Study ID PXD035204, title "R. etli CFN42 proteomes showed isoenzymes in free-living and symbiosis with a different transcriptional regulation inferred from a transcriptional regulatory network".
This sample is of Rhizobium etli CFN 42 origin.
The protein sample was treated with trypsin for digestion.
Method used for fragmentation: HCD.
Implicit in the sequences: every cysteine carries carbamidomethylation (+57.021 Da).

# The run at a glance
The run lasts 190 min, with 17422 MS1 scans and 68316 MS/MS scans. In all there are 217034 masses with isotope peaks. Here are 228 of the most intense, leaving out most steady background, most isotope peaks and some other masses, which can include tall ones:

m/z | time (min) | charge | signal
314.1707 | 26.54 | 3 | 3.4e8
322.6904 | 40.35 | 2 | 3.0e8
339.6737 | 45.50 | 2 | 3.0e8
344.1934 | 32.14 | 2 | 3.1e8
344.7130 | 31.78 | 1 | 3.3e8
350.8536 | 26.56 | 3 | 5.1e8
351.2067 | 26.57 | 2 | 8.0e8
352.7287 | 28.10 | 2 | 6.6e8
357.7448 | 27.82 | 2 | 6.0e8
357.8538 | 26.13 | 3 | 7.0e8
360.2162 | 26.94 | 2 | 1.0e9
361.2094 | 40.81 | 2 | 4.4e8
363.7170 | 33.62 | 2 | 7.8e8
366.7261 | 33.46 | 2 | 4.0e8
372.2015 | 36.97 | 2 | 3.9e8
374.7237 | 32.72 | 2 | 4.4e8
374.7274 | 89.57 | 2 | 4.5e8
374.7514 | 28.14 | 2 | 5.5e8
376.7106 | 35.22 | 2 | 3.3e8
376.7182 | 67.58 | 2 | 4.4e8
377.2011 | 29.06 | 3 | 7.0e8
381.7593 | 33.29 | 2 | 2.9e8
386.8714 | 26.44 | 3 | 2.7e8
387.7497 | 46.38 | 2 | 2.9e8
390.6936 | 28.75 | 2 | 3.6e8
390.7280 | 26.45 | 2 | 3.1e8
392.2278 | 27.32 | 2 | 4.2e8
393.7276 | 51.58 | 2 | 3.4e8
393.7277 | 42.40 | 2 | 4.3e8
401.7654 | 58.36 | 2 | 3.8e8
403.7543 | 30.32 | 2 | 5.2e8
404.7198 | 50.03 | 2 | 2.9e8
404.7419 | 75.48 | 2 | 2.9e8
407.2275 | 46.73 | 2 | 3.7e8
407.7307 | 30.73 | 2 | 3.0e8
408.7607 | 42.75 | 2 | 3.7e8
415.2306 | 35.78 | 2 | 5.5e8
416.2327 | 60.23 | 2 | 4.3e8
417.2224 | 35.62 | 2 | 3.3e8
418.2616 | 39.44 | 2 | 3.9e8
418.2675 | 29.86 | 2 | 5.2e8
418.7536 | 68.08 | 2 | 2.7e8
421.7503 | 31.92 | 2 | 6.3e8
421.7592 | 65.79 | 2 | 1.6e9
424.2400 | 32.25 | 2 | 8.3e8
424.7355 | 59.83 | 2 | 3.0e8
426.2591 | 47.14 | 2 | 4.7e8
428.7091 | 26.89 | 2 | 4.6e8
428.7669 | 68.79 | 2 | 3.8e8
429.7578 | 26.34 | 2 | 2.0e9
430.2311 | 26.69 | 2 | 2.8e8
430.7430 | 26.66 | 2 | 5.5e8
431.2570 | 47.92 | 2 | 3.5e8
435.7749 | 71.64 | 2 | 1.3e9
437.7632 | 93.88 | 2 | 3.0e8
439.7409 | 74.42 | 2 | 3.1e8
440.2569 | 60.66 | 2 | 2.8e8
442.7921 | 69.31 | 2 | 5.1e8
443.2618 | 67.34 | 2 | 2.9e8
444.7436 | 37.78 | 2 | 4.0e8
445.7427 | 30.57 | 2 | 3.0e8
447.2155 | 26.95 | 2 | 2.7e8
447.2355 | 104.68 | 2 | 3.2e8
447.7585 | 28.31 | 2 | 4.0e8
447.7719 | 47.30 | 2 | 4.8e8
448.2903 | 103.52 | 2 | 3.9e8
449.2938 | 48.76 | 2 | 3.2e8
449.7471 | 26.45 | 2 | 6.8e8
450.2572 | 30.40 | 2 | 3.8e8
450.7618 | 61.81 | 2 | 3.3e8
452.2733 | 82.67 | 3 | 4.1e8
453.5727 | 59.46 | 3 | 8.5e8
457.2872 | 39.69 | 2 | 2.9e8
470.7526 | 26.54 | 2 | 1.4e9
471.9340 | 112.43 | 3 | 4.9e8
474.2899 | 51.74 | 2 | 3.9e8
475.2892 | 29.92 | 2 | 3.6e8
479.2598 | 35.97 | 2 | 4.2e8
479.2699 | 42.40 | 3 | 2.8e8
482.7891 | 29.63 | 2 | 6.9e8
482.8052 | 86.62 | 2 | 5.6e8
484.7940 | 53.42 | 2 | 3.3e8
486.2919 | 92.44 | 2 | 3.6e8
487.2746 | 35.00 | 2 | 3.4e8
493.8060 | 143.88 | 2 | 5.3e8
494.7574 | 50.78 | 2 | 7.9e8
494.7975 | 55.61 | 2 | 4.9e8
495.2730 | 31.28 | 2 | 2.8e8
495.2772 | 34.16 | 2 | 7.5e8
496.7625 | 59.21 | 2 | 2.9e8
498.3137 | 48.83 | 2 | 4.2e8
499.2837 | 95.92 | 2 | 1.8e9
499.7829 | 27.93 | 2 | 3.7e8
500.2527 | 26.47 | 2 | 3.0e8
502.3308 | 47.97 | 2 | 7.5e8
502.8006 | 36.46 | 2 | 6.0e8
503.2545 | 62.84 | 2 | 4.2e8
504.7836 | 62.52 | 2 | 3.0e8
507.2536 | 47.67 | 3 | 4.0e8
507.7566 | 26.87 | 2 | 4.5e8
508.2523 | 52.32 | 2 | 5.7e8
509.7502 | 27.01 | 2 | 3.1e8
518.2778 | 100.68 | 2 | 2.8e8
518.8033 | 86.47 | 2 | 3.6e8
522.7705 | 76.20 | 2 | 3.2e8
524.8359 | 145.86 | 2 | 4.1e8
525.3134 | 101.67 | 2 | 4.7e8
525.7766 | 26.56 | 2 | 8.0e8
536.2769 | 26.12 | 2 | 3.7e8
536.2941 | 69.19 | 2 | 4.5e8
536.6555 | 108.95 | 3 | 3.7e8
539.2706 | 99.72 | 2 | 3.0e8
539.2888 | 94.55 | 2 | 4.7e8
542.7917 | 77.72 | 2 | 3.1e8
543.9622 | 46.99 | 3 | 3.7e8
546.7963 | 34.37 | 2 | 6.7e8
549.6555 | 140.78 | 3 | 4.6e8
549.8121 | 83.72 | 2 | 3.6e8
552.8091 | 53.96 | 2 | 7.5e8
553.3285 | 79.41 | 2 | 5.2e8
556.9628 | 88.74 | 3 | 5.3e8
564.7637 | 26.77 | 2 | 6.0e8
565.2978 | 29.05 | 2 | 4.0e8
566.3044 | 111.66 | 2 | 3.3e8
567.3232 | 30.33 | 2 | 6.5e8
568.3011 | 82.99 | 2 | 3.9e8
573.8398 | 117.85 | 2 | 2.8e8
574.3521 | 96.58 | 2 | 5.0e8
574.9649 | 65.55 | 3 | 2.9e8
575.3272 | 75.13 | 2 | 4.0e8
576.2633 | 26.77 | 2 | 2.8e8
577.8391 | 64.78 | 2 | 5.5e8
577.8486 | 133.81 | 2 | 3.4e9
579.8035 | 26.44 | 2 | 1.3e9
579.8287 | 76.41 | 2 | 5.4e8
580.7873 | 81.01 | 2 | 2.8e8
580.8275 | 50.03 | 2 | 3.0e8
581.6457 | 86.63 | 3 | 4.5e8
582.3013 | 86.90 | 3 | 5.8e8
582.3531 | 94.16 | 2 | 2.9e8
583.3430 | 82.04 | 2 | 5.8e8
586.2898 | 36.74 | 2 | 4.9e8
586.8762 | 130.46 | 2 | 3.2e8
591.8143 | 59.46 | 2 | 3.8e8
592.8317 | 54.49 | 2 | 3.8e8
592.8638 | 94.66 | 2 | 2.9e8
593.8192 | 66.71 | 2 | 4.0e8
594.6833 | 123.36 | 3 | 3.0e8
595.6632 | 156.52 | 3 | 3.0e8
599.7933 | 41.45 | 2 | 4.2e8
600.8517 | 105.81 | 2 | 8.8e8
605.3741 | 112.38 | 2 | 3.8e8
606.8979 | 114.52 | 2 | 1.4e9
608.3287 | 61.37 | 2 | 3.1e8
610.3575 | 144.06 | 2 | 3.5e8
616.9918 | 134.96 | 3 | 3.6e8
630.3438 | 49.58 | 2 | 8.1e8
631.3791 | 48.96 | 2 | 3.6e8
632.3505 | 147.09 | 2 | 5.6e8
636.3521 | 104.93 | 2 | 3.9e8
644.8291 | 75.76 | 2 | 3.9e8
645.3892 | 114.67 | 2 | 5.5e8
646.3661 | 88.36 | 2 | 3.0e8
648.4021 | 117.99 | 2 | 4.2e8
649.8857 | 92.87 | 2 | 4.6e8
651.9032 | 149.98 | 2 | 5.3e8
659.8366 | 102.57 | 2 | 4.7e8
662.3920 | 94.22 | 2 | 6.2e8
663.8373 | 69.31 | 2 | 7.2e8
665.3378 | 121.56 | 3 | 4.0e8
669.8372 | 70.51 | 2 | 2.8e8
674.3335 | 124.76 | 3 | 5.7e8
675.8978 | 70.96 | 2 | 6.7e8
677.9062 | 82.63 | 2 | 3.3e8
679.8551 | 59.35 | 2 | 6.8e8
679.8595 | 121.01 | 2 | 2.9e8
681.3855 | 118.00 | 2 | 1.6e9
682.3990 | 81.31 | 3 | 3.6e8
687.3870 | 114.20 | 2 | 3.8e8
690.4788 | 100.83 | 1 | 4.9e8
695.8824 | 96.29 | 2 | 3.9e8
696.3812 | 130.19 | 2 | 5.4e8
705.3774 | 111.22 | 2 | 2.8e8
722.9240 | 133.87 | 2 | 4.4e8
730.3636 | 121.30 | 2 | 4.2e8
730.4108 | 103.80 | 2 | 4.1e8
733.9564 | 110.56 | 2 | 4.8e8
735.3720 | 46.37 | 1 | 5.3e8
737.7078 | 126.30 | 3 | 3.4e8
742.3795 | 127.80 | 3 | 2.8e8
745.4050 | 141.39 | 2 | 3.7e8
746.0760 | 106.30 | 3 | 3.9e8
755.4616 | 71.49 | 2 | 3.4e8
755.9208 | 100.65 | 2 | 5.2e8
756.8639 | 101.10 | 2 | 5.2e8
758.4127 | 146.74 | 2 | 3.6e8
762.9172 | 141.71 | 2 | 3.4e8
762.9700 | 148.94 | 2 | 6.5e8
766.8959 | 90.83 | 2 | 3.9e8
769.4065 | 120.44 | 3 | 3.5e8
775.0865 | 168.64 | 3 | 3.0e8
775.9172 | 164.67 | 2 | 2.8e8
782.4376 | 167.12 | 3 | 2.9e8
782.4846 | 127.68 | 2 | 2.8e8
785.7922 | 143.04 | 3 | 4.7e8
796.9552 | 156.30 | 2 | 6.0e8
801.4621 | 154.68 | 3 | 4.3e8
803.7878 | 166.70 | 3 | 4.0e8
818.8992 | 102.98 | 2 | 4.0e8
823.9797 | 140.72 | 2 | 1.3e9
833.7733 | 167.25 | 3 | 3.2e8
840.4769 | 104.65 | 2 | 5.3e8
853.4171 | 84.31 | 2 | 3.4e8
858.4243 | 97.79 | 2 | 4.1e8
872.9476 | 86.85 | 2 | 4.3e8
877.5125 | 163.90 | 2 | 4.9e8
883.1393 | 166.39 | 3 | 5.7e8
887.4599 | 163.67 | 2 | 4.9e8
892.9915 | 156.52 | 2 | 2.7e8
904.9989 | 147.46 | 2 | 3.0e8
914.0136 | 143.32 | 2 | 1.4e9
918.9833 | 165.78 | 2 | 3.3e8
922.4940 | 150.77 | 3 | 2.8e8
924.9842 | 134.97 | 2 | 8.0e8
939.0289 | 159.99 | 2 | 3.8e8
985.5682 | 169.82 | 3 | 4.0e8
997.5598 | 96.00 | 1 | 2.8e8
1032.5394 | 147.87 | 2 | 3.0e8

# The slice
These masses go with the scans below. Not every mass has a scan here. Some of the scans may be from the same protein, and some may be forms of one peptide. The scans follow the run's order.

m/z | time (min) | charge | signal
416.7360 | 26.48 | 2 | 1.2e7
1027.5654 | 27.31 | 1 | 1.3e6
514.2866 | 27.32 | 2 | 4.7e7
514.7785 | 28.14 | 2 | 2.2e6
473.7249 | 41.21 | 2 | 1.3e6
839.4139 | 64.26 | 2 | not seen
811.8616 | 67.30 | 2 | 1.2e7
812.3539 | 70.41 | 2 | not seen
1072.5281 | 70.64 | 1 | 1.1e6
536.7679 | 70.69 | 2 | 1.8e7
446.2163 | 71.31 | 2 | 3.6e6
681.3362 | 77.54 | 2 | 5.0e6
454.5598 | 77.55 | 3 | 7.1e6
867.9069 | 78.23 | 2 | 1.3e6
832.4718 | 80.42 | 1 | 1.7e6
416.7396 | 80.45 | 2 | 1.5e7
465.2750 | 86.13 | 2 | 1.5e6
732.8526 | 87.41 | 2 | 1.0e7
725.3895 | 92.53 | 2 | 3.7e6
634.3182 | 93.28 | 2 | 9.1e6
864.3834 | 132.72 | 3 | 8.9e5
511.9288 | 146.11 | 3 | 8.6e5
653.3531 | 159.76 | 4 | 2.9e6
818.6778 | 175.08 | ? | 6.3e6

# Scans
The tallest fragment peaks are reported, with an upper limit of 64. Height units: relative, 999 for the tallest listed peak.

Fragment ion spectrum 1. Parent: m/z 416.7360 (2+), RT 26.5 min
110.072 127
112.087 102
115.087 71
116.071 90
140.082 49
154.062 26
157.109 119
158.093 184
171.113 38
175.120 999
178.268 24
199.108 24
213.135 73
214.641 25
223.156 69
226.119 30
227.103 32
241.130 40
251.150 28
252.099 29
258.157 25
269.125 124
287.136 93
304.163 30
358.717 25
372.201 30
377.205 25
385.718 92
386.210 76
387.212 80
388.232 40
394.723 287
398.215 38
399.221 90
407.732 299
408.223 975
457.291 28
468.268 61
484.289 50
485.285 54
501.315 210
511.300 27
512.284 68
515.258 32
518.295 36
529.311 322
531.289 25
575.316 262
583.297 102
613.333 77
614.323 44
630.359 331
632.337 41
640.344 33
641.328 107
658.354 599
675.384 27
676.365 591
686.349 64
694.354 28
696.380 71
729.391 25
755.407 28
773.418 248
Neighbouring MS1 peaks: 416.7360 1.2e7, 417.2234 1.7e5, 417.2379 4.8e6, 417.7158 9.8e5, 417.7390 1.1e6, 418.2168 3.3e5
Explained peaks:
  175.120 y1 +R
  304.163 y2 +E
  518.295 y4 +TI
  575.316 y5 +G
  676.365 y6 +T
  258.157 b2 +RT
  529.311 b5 +GTI
  658.354 b6 +E
  157.109 y1-H2O
  158.093 y1-NH3
  287.136 y2-NH3
  241.130 b2-NH3
  398.215 b4-H2O
  511.300 b5-H2O
  512.284 b5-NH3
  640.344 b6-H2O
  641.328 b6-NH3
  501.315 a5
  630.359 a6
  407.732 parent-H2O++
  408.223 parent-NH3++
  112.087 imm. R-NH3
Assignment: RTGTIER
Estimated probability: 0.99

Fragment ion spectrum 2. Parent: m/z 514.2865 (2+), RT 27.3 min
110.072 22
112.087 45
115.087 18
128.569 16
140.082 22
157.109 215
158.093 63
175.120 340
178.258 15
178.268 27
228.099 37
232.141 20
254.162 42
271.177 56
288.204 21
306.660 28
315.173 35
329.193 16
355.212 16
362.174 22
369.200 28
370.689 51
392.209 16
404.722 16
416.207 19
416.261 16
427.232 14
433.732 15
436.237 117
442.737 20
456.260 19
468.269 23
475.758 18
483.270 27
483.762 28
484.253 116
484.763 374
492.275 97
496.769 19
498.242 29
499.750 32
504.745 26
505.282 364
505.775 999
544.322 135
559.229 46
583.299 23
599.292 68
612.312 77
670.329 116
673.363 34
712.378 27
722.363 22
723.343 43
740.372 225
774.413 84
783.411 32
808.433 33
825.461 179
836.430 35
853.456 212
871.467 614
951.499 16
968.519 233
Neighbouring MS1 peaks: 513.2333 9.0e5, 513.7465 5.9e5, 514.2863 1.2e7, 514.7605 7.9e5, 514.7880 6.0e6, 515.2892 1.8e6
Explained peaks:
  175.120 y1 +R
  288.204 y2 +I
  416.261 y3 +Q
  544.322 y4 +Q
  673.363 y5 +E
  774.413 y6 +T
  871.467 y7 +P
  436.237 y7++
  254.162 b2 +RP
  355.212 b3 +T
  484.253 b4 +E
  612.312 b5 +Q
  306.660 b5++
  740.372 b6 +Q
  370.689 b6++
  853.456 b7 +I
  427.232 b7++
  157.109 y1-H2O
  158.093 y1-NH3
  271.177 y2-NH3
  722.363 b6-H2O
  723.343 b6-NH3
  362.174 b6-NH3++
  836.430 b7-NH3
  456.260 a4
  712.378 a6
  825.461 a7
  505.282 parent-H2O++
  505.775 parent-NH3++
  112.087 imm. R-NH3
Assignment: RPTEQQIR
Estimated probability: 0.99

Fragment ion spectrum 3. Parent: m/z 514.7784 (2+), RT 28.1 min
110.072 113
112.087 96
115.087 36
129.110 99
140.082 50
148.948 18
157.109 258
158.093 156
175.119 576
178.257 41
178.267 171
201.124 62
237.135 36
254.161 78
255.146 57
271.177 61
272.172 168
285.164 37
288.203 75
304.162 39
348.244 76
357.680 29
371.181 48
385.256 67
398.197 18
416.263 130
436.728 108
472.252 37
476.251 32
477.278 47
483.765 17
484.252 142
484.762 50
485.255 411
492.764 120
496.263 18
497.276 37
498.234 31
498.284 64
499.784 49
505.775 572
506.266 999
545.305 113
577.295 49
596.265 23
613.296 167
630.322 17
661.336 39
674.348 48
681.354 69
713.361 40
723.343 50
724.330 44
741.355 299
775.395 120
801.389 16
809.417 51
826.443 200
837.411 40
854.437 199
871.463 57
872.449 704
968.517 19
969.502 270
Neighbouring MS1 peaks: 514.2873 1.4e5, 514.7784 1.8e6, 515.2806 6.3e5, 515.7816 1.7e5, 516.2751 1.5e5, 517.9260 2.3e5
Against scan 2, this peptide measures about 0.98 Da heavier. Recurring here: that scan's b2, b4, y1, y2 and y3. Moved by the same mass, divided by the ion's charge: that scan's b5 to 613.296, b6 to 741.355, b6++ to 371.181, b7 to 854.437, y4 to 545.305.
Explained peaks:
  175.119 y1 +R
  288.203 y2 +I
  416.263 y3 +Q
  545.305 y4 +Q(+0.98)
  674.348 y5 +E
  775.395 y6 +T
  872.449 y7 +P
  436.728 y7++
  254.161 b2 +RP
  484.252 b4 +TE
  613.296 b5 +Q(+0.98)
  741.355 b6 +Q
  371.181 b6++
  854.437 b7 +I
  157.109 y1-H2O
  158.093 y1-NH3
  271.177 y2-NH3
  237.135 b2-NH3
  596.265 b5-NH3
  723.343 b6-H2O
  724.330 b6-NH3
  837.411 b7-NH3
  713.361 a6
  826.443 a7
  505.775 parent-H2O++
  506.266 parent-NH3++
  112.087 imm. R-NH3
Assignment: RPTEQ(+0.98)QIR
Estimated probability: 0.99

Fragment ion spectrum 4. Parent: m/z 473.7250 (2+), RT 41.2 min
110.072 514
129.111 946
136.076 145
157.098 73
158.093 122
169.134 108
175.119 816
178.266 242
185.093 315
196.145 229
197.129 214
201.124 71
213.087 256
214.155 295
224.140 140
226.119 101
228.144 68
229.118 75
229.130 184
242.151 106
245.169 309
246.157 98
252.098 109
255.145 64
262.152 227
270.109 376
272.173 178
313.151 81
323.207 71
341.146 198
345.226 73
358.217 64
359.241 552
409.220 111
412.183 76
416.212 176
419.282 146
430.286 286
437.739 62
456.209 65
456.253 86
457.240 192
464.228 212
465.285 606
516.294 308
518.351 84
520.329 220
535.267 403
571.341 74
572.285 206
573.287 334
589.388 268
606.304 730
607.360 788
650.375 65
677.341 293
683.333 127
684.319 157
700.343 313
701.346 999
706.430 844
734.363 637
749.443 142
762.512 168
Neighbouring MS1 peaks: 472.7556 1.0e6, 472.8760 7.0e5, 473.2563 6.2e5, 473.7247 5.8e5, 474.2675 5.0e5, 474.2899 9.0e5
Explained peaks:
  175.119 y1 +R
  464.228 y4 +SAM
  535.267 y5 +A
  606.304 y6 +A
  677.341 y7 +A
  734.363 y8 +G
  416.212 y9++ +P
  213.087 b2 +DP
  270.109 b3 +G
  341.146 b4 +A
  412.183 b5 +A
  158.093 y1-NH3
  252.098 b3-H2O
  185.093 a2
  313.151 a4
  226.119 internal-PGA
Assignment: DPGAAASAMR
Estimated probability: 0.98

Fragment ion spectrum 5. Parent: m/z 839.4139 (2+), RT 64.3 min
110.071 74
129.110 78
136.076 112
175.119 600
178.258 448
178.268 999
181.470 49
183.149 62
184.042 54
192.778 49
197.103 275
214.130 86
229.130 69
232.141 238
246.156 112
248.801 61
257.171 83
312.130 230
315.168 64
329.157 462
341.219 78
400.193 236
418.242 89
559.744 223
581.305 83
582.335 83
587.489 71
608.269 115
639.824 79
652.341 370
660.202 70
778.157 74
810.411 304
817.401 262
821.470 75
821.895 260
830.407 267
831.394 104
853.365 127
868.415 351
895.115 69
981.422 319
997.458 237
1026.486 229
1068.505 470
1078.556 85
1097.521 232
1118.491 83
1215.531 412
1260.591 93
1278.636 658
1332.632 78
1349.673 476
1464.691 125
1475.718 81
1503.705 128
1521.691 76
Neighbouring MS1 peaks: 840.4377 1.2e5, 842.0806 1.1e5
Explained peaks:
  175.119 y1 +R
  246.156 y2 +A
  418.242 y4 +AT
  581.305 y5 +Y
  652.341 y6 +A
  868.415 y8 +SE
  997.458 y9 +E
  1068.505 y10 +A
  1278.636 y12 +PI
  639.824 y12++
  1349.673 y13 +A
  1464.691 y14 +D
  214.130 b2 +GR
  329.157 b3 +D
  400.193 b4 +A
  810.411 b8
  1026.486 b10 +SE
  1097.521 b11 +A
  1260.591 b12 +Y
  1503.705 b15 +ATA
  229.130 y2-NH3
  1332.632 y13-NH3
  197.103 b2-NH3
  312.130 b3-NH3
  1475.718 a15
  830.407 parent-H2O++
  136.076 imm. Y
Assignment: GRDAPIAESEAYATAR
Estimated probability: 0.99

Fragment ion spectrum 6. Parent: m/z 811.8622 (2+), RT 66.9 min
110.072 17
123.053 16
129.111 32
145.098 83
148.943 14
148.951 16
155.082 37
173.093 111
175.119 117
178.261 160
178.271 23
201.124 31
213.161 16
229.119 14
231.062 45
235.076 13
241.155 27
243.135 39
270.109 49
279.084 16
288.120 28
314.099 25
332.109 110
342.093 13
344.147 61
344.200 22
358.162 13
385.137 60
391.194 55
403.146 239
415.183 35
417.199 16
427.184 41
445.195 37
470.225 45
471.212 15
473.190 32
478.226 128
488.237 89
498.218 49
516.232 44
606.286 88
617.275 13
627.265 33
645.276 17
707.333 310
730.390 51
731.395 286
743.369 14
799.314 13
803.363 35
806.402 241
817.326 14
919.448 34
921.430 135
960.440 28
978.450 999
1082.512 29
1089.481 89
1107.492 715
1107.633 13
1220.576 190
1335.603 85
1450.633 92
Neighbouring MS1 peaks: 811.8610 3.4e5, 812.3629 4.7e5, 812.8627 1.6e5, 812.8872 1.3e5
Explained peaks:
  175.119 y1 +R
  391.194 y3 +SE
  478.226 y4 +S
  606.286 y5 +Q
  707.333 y6 +T
  806.402 y7 +V
  921.430 y8 +D
  978.450 y9 +G
  1107.492 y10 +E
  1220.576 y11 +L
  1335.603 y12 +D
  1450.633 y13 +D
  173.093 b2 +AT
  288.120 b3 +D
  403.146 b4 +D
  516.232 b5 +L
  645.276 b6 +E
  817.326 b8 +GD
  960.440 y9-H2O
  1089.481 y10-H2O
  155.082 b2-H2O
  270.109 b3-H2O
  385.137 b4-H2O
  498.218 b5-H2O
  627.265 b6-H2O
  799.314 b8-H2O
  145.098 a2
  488.237 a5
  617.275 a6
  201.124 internal-VT
  229.119 internal-DL
  231.062 internal-DD
  243.135 internal-LE
  314.099 internal-TDD-H2O
  332.109 internal-TDD
  344.147 internal-DDL
  358.162 internal-DLE
  415.183 internal-DLEG
  445.195 internal-TDDL
  473.190 internal-DDLE
Assignment: ATDDLEGDVTQSSER
Estimated probability: 0.99

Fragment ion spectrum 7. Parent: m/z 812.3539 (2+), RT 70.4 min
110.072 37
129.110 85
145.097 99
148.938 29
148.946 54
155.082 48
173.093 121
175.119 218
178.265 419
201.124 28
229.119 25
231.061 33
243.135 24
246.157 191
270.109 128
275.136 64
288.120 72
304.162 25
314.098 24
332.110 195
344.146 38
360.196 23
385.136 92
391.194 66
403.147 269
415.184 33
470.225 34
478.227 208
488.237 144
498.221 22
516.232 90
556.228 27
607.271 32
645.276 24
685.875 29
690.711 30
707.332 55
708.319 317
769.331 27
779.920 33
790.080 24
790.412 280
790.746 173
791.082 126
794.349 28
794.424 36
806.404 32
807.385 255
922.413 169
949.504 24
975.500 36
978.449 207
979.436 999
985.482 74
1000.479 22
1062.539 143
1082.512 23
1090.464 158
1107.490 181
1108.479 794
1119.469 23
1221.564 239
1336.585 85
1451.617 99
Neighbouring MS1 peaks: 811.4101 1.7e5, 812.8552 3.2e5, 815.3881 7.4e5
Against scan 6, this peptide measures about 0.98 Da heavier. Recurring here: scan 6's b2, b3, b4, b5, b6, y1, y3 and y4. Moved by the same mass: that scan's y5 to 607.271, y6 to 708.319, y7 to 807.385, y8 to 922.413, y9 to 979.436.
Explained peaks:
  175.119 y1 +R
  304.162 y2 +E
  391.194 y3 +S
  478.227 y4 +S
  607.271 y5 +Q(+0.98)
  708.319 y6 +T
  807.385 y7 +V
  922.413 y8 +D
  979.436 y9 +G
  1108.479 y10 +E
  1221.564 y11 +L
  1336.585 y12 +D
  1451.617 y13 +D
  173.093 b2 +AT
  288.120 b3 +D
  403.147 b4 +D
  516.232 b5 +L
  645.276 b6 +E
  1090.464 y10-H2O
  155.082 b2-H2O
  270.109 b3-H2O
  385.136 b4-H2O
  498.221 b5-H2O
  145.097 a2
  488.237 a5
  201.124 internal-VT
  229.119 internal-DL
  231.061 internal-DD
  243.135 internal-LE
  314.098 internal-TDD-H2O
  332.110 internal-TDD
  344.146 internal-DDL
  415.184 internal-DLEG
Assignment: ATDDLEGDVTQ(+0.98)SSER
Estimated probability: 0.99

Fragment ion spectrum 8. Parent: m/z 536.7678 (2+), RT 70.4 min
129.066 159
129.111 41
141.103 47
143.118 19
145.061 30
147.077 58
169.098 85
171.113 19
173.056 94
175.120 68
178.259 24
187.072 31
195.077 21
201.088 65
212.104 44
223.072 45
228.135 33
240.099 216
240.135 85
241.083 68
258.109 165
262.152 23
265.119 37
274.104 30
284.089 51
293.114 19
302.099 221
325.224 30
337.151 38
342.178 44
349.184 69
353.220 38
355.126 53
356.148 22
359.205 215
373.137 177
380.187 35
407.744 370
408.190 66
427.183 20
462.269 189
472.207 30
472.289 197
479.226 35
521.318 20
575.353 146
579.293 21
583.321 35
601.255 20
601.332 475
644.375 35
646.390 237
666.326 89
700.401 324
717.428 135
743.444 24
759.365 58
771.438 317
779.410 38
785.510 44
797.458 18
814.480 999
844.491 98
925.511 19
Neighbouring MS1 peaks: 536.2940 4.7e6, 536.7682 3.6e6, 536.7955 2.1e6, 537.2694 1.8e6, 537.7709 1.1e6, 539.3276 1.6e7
Explained peaks:
  175.120 y1 +R
  262.152 y2 +S
  359.205 y3 +P
  472.289 y4 +I
  601.332 y5 +E
  700.401 y6 +V
  771.438 y7 +A
  173.056 b2 +DG
  302.099 b3 +E
  373.137 b4 +A
  472.207 b5 +V
  342.178 y3-NH3
  583.321 y5-H2O
  284.089 b3-H2O
  355.126 b4-H2O
  145.061 a2
  274.104 a3
  240.099 internal-GEA-H2O
  258.109 internal-GEA
Assignment: DGEAVEIPSR
Estimated probability: 0.99

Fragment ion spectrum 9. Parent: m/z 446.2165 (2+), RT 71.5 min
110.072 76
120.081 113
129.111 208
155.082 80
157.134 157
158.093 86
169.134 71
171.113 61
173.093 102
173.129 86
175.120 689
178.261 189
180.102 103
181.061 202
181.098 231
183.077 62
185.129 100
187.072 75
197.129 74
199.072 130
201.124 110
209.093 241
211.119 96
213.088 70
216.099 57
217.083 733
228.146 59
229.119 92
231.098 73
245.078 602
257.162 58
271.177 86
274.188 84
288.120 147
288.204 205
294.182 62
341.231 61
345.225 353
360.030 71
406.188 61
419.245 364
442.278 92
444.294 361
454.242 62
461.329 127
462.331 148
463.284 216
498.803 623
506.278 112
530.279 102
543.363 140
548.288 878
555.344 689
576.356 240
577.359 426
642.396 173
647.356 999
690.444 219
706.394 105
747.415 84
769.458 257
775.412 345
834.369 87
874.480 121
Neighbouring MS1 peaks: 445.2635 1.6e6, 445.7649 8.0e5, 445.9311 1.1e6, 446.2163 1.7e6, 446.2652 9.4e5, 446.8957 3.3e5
Explained peaks:
  175.120 y1 +R
  288.204 y2 +L
  419.245 y3 +M
  548.288 y4 +E
  647.356 y5 +V
  245.078 b2 +DE
  158.093 y1-NH3
  271.177 y2-NH3
  530.279 y4-H2O
  217.083 a2
Assignment: DEVEMLR
Estimated probability: 0.99
Probable second peptide in the scan: EPLARPEVVAVR, charge 3, m/z 445.93; its peaks: y2 274.188, y3 345.225, y4 444.294, y5 543.363, y7 769.458

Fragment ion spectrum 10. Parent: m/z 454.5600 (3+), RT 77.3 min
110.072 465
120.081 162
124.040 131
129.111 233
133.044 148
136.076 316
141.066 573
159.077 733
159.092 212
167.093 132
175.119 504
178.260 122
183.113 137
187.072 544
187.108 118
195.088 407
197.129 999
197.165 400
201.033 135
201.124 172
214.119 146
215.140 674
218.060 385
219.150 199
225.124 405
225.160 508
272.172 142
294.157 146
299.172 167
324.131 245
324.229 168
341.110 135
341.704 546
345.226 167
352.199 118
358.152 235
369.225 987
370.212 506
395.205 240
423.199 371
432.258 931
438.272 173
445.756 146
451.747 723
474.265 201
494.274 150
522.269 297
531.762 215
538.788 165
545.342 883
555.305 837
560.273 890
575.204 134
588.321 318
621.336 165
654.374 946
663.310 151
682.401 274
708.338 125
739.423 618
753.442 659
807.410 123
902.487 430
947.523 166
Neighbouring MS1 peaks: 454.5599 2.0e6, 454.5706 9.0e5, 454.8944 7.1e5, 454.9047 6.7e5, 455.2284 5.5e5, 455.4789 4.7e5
Explained peaks:
  175.119 y1 +R
  345.226 y3 +GL
  432.258 y4 +S
  545.342 y5 +I
  682.401 y6 +H
  341.704 y6++
  739.423 y7 +G
  370.212 y7++
  902.487 y8 +Y
  451.747 y8++
  531.762 y9++ +C
  560.273 y10++ +G
  225.124 b2-H2O
  215.140 a2
  358.152 internal-YGH
  395.205 internal-GHIS
  110.072 imm. H
  133.044 imm. C(cam)
  136.076 imm. Y
Assignment: ELGCYGHISGLR
Estimated probability: 0.99
Probable second peptide in the scan: GEVEGHVVWPPR, charge 3, m/z 454.57; its peaks: b2 187.072, y2 272.172, y3 369.225, y4 555.305, y5 654.374, y6 753.442, y8 947.523

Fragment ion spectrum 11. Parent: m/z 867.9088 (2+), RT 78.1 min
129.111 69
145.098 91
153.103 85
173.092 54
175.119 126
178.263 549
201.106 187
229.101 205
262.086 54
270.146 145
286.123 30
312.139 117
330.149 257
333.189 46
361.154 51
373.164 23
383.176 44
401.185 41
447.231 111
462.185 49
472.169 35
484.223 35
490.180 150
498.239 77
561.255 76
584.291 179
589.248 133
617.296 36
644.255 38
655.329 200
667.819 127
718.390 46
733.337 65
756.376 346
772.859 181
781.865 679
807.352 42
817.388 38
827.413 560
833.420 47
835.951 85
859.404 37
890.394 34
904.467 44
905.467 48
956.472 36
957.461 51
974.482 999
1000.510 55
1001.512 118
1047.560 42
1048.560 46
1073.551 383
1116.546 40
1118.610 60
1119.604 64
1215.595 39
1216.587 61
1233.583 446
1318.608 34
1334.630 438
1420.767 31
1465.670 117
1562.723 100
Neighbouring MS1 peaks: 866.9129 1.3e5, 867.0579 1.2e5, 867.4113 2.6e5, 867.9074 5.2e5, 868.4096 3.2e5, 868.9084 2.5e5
Explained peaks:
  175.119 y1 +R
  333.189 y3 +SA
  447.231 y4 +N
  584.291 y5 +H
  655.329 y6 +A
  756.376 y7 +T
  827.413 y8 +A
  974.482 y9 +F
  1073.551 y10 +V
  1233.583 y11 +C
  617.296 y11++
  1334.630 y12 +T
  667.819 y12++
  1465.670 y13 +M
  733.337 y13++
  1562.723 y14 +P
  781.865 y14++
  817.388 y15++ +A
  173.092 b2 +TA
  270.146 b3 +P
  401.185 b4 +M
  956.472 y9-H2O
  957.461 y9-NH3
  772.859 y14-H2O++
  383.176 b4-H2O
  484.223 b5-H2O
  644.255 b6-H2O
  890.394 b8-H2O
  145.098 a2
  201.106 internal-PM-CO
  229.101 internal-PM
  262.086 internal-TC
  312.139 internal-PMT-H2O
  330.149 internal-PMT
  361.154 internal-TCV
  490.180 internal-PMTC
  589.248 internal-PMTCV
Assignment: TAPMTCVFATAHNSAR
Estimated probability: 0.99

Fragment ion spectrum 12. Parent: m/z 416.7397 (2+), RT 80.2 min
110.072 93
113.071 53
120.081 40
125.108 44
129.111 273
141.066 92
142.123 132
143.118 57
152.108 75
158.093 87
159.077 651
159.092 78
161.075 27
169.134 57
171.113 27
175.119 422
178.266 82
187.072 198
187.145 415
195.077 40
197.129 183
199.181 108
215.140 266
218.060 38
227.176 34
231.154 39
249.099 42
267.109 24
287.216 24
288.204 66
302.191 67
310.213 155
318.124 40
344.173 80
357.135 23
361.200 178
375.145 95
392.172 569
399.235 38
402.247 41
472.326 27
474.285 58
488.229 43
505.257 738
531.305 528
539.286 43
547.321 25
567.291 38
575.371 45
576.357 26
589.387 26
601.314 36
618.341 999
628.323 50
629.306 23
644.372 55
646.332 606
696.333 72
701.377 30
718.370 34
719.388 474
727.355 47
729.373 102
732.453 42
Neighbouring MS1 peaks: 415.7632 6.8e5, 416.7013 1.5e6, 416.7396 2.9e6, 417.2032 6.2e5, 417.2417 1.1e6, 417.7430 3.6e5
Explained peaks:
  175.119 y1 +R
  392.172 y3 +GC
  505.257 y4 +L
  618.341 y5 +L
  719.388 y6 +T
  215.140 b2 +LT
  158.093 y1-NH3
  318.124 y2-NH3
  375.145 y3-NH3
  488.229 y4-NH3
  601.314 y5-NH3
  701.377 y6-H2O
  197.129 b2-H2O
  310.213 b3-H2O
  187.145 a2
  143.118 internal-LG-CO
  171.113 internal-LG
  199.181 internal-LL-CO
  218.060 internal-GC
  227.176 internal-LL
Assignment: LTLLGCR
Estimated probability: 0.99

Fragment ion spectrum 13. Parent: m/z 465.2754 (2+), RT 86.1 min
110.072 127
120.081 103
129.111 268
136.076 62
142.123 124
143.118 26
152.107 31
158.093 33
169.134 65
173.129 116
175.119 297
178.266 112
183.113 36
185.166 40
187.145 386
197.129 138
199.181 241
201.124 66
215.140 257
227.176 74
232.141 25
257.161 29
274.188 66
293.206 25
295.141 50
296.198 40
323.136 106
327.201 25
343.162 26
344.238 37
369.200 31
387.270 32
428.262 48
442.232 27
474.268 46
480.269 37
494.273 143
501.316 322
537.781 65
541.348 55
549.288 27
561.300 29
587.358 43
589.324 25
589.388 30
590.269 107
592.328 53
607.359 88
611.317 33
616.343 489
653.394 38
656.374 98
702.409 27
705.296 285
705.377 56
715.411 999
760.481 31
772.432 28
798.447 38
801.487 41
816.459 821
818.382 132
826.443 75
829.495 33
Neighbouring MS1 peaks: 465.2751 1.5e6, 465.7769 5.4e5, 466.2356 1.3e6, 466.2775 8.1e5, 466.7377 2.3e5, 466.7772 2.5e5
Explained peaks:
  175.119 y1 +R
  274.188 y2 +V
  387.270 y3 +L
  501.316 y4 +N
  616.343 y5 +D
  715.411 y6 +V
  816.459 y7 +T
  215.140 b2 +IT
  158.093 y1-NH3
  257.161 y2-NH3
  798.447 y7-H2O
  197.129 b2-H2O
  296.198 b3-H2O
  187.145 a2
  173.129 internal-TV-CO
  183.113 internal-TV-H2O
  201.124 internal-TV
  327.201 internal-NLV
  343.162 internal-DNL
  442.232 internal-VDNL
Assignment: ITVDNLVR
Estimated probability: 0.99

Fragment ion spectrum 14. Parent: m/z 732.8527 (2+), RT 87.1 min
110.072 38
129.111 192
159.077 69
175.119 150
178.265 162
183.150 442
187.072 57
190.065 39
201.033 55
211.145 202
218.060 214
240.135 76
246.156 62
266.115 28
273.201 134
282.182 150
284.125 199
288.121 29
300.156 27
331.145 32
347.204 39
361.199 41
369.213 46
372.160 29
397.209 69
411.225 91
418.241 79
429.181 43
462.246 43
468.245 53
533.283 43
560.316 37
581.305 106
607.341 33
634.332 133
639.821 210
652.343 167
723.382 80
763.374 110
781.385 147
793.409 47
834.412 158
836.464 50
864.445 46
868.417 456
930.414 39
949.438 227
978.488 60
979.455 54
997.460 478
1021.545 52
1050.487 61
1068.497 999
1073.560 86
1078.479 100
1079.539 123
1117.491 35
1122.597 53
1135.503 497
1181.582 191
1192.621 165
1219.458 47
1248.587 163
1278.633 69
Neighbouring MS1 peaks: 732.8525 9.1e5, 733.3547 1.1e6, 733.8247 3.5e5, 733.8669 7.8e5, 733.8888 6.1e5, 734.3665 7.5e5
Against scan 5, this peptide measures about 213.12 Da lighter. The peaks in common include that scan's y4, y5, y6, y8, y9, y10, y12 and y12++. Shifted by that mass: scan 5's b4 to 187.072 (b2 here).
Explained peaks:
  175.119 y1 +R
  246.156 y2 +A
  347.204 y3 +T
  418.241 y4 +A
  581.305 y5 +Y
  652.343 y6 +A
  781.385 y7 +E
  868.417 y8 +S
  997.460 y9 +E
  1068.497 y10 +A
  1181.582 y11 +I
  1278.633 y12 +P
  639.821 y12++
  187.072 b2 +DA
  284.125 b3 +P
  397.209 b4 +I
  468.245 b5 +A
  634.332 y6-H2O
  763.374 y7-H2O
  979.455 y9-H2O
  1050.487 y10-H2O
  266.115 b3-H2O
  159.077 a2
  369.213 a4
  183.150 internal-PI-CO
  211.145 internal-PI
  282.182 internal-API
  288.121 internal-AES
  411.225 internal-PIAE
Assignment: DAPIAESEAYATAR
Estimated probability: 0.99
Probable second peptide in the scan: GCLGEDAETATWR, charge 2, m/z 733.32; its peaks: b2 218.060, b3 331.145, y2 361.199, y3 462.246, y4 533.283, y7 834.412, y8 949.438, y9 1078.479, y10 1135.503, y11 1248.587

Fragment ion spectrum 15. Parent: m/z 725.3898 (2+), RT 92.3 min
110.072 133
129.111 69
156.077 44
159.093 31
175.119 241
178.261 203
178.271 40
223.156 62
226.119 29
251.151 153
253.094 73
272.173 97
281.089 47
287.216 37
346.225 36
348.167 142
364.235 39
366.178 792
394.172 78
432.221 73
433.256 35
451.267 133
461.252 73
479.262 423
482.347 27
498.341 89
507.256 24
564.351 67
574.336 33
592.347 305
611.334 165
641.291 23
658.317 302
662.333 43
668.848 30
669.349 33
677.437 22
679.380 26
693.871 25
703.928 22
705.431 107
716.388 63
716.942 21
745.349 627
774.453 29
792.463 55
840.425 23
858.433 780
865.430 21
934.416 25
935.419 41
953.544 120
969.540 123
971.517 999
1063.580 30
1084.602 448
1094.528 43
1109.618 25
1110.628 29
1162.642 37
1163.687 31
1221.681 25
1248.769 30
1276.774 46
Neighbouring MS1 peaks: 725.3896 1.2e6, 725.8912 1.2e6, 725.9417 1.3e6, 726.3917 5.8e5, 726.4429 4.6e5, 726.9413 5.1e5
Explained peaks:
  175.119 y1 +R
  432.221 y4 +AAD
  658.317 y6 +PE
  745.349 y7 +S
  858.433 y8 +L
  971.517 y9 +L
  1084.602 y10 +L
  611.334 y11++ +H
  668.848 y12++ +D
  366.178 b3 +IDH
  479.262 b4 +L
  592.347 b5 +L
  705.431 b6 +L
  792.463 b7 +S
  641.291 y6-NH3
  840.425 y8-H2O
  348.167 b3-H2O
  461.252 b4-H2O
  574.336 b5-H2O
  774.453 b7-H2O
  451.267 a4
  564.351 a5
  677.437 a6
  716.388 parent-H2O++
  223.156 internal-HL-CO
  251.151 internal-HL
  253.094 internal-DH
  364.235 internal-HLL
  110.072 imm. H
  669.349 y12++ M+1
Assignment: IDHLLLSPEAADR
Estimated probability: 0.99
Probable second peptide in the scan: LVIRPSGTEPLIR, charge 2, m/z 725.94; its peaks: b4 482.347, y4 498.341, b9 953.544, y9 969.540, b11 1163.687, b12 1276.774

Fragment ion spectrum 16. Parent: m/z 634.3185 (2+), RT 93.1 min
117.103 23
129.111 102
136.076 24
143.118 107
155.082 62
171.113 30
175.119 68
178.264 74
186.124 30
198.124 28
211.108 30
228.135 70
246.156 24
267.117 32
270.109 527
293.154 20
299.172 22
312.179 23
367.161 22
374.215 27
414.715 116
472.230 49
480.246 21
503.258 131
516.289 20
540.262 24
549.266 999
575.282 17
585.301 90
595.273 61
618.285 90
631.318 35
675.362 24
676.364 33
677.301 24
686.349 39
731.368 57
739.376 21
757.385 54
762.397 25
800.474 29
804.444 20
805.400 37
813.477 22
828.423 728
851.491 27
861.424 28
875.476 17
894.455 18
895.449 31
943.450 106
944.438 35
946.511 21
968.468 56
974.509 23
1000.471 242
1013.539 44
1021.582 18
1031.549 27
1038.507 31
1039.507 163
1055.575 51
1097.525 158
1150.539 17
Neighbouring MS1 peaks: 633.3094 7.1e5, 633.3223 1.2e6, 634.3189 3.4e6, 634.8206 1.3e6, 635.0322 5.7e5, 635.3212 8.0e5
Explained peaks:
  175.119 y1 +R
  246.156 y2 +A
  374.215 y3 +Q
  503.258 y4 +E
  618.285 y5 +D
  731.368 y6 +L
  828.423 y7 +P
  414.715 y7++
  943.450 y8 +D
  472.230 y8++
  1000.471 y9 +G
  1097.525 y10 +P
  549.266 y10++
  171.113 b2 +GL
  540.262 y10-H2O++
  143.118 a2
  155.082 internal-PG
  270.109 internal-PGD
  367.161 internal-PGDP
  480.246 internal-PGDPL
  595.273 internal-PGDPLD
Assignment: GLPGDPLDEQAR
Estimated probability: 0.99

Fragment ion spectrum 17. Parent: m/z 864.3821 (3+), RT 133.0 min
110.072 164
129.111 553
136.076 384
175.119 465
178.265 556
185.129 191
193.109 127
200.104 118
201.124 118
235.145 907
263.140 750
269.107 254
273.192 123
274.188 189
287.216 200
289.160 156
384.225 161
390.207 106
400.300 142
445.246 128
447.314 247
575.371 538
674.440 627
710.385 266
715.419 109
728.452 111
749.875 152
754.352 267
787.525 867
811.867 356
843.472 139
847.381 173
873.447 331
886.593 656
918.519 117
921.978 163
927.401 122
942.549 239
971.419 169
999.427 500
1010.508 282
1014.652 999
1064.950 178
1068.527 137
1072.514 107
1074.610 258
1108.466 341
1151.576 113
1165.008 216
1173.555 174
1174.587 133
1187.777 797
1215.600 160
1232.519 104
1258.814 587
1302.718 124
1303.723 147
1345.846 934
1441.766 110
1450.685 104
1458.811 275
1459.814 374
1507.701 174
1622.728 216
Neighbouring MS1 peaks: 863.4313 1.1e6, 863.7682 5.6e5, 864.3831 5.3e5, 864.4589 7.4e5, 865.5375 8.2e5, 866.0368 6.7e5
Explained peaks:
  175.119 y1 +R
  274.188 y2 +V
  710.385 y6
  873.447 y7 +Y
  1010.508 y8 +H
  1450.685 y12
  1507.701 y13 +G
  754.352 y13++
  1622.728 y14 +N(+0.98)
  811.867 y14++
  847.381 y15++ +A
  927.401 y16++ +C
  999.427 y18++ +GS
  1064.950 y19++ +M
  1108.466 y20++ +S
  1165.008 y21++ +I
  263.140 b2 +YV
  445.246 b4-H2O
  235.145 a2
  110.072 imm. H
  136.076 imm. Y
Assignment: YVISMGSCAN(+0.98)GGGYYHYSYSVVR
Estimated probability: 0.99

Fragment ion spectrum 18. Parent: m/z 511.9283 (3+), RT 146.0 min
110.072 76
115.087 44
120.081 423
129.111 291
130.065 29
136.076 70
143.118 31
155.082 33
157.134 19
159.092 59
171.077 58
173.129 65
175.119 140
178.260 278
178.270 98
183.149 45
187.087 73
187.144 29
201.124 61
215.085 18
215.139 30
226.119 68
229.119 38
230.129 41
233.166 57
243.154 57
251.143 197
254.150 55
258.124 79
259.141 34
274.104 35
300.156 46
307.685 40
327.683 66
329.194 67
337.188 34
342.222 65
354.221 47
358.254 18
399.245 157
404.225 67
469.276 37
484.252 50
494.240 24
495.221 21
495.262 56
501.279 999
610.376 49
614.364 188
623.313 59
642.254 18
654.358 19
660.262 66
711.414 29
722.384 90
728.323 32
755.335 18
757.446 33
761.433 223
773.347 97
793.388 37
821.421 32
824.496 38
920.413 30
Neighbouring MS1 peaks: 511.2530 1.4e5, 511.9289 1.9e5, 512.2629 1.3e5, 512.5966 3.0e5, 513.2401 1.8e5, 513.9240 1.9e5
Explained peaks:
  175.119 y1 +R
  404.225 y3 +QT
  501.279 y4 +P
  251.143 y4++
  614.364 y5 +L
  307.685 y5++
  761.433 y6 +F
  258.124 b2 +AW
  660.262 b6
  773.347 b7 +L
  920.413 b8 +F
  259.141 y2-NH3
  484.252 y4-NH3
  642.254 b6-H2O
  755.335 b7-H2O
  230.129 a2
  226.119 internal-PQ
  274.104 internal-SDA
  300.156 internal-DAL
  120.081 imm. F
  159.092 imm. W
Assignment: AWESDALFLPQTR
Estimated probability: 0.99

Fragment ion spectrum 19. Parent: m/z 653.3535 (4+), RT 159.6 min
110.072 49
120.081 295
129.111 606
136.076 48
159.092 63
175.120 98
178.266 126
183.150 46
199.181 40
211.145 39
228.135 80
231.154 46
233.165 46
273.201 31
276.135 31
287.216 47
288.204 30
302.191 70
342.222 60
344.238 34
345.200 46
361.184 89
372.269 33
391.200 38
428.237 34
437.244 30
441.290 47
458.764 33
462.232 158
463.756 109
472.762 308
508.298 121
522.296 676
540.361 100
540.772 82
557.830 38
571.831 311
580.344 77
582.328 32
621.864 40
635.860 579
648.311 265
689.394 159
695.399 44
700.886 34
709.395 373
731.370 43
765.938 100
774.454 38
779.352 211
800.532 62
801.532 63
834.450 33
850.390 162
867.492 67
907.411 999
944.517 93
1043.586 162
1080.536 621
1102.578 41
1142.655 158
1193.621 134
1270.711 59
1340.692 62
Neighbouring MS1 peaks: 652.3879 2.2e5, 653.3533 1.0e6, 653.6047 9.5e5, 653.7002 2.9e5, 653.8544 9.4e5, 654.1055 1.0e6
Explained peaks: no assignments
Assignment: unassigned

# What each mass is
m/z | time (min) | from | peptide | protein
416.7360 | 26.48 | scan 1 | RTGTIER | nuoB1
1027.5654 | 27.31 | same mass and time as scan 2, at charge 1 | RPTEQQIR | truB
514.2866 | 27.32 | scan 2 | RPTEQQIR | truB
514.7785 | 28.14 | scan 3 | RPTEQ(+0.98)QIR | truB
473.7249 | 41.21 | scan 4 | DPGAAASAMR | Probable transcriptional regulator protein, GntR family (Q2JYS9)
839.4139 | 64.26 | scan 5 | GRDAPIAESEAYATAR | truB
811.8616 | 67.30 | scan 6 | ATDDLEGDVTQSSER | truB
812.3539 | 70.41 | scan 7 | ATDDLEGDVTQ(+0.98)SSER | truB
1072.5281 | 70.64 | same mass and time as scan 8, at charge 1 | DGEAVEIPSR | truB
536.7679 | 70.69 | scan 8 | DGEAVEIPSR | truB
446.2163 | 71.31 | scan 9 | DEVEMLR | Transcriptional regulator protein (Q2K028)
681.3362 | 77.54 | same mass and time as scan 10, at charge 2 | ELGCYGHISGLR | truB
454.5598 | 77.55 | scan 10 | ELGCYGHISGLR | truB
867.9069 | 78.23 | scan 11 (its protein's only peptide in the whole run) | TAPMTCVFATAHNSAR | Amino acid ABC transporter, substrate-binding protein (Q2K5U2) (rests on one peptide)
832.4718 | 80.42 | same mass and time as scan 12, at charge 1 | LTLLGCR | truB
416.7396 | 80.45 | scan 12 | LTLLGCR | truB
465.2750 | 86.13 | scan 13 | ITVDNLVR | Probable transcriptional regulator protein, GntR family (Q2JYS9)
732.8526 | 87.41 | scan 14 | DAPIAESEAYATAR | truB
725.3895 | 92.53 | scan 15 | IDHLLLSPEAADR | xthA2
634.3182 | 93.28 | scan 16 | GLPGDPLDEQAR | xthA2
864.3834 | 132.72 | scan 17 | YVISMGSCAN(+0.98)GGGYYHYSYSVVR | nuoB1 (or a close relative)
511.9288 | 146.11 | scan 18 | AWESDALFLPQTR | xthA2
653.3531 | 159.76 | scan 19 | unassigned | -
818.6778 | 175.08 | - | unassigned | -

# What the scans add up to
- Scans 1 and 17: 2 peptides of NADH-quinone oxidoreductase subunit B 1 (nuoB1, Q2K9T4). These scans cover residues 131-153 and 188-194 of its 194 residues. 1 of the peptides could also come from a close relative.
- Scans 2, 3, 5, 6, 7, 8, 10, 12 and 14: 7 peptides of tRNA pseudouridine synthase B (truB, Q2KDZ7). These scans cover residues 88-110, 143-152, 159-165, 192-203 and 274-289 of its 310 residues.
- Scans 4 and 13: 2 peptides of Probable transcriptional regulator protein, GntR family (RHE_PF00367, Q2JYS9). These scans cover residues 45-52 and 206-215 of its 232 residues.
- Scans 15, 16 and 18: 3 peptides of Exodeoxyribonuclease III protein (xthA2, Q2K978). These scans cover residues 79-90, 166-178 and 221-233 of its 263 residues.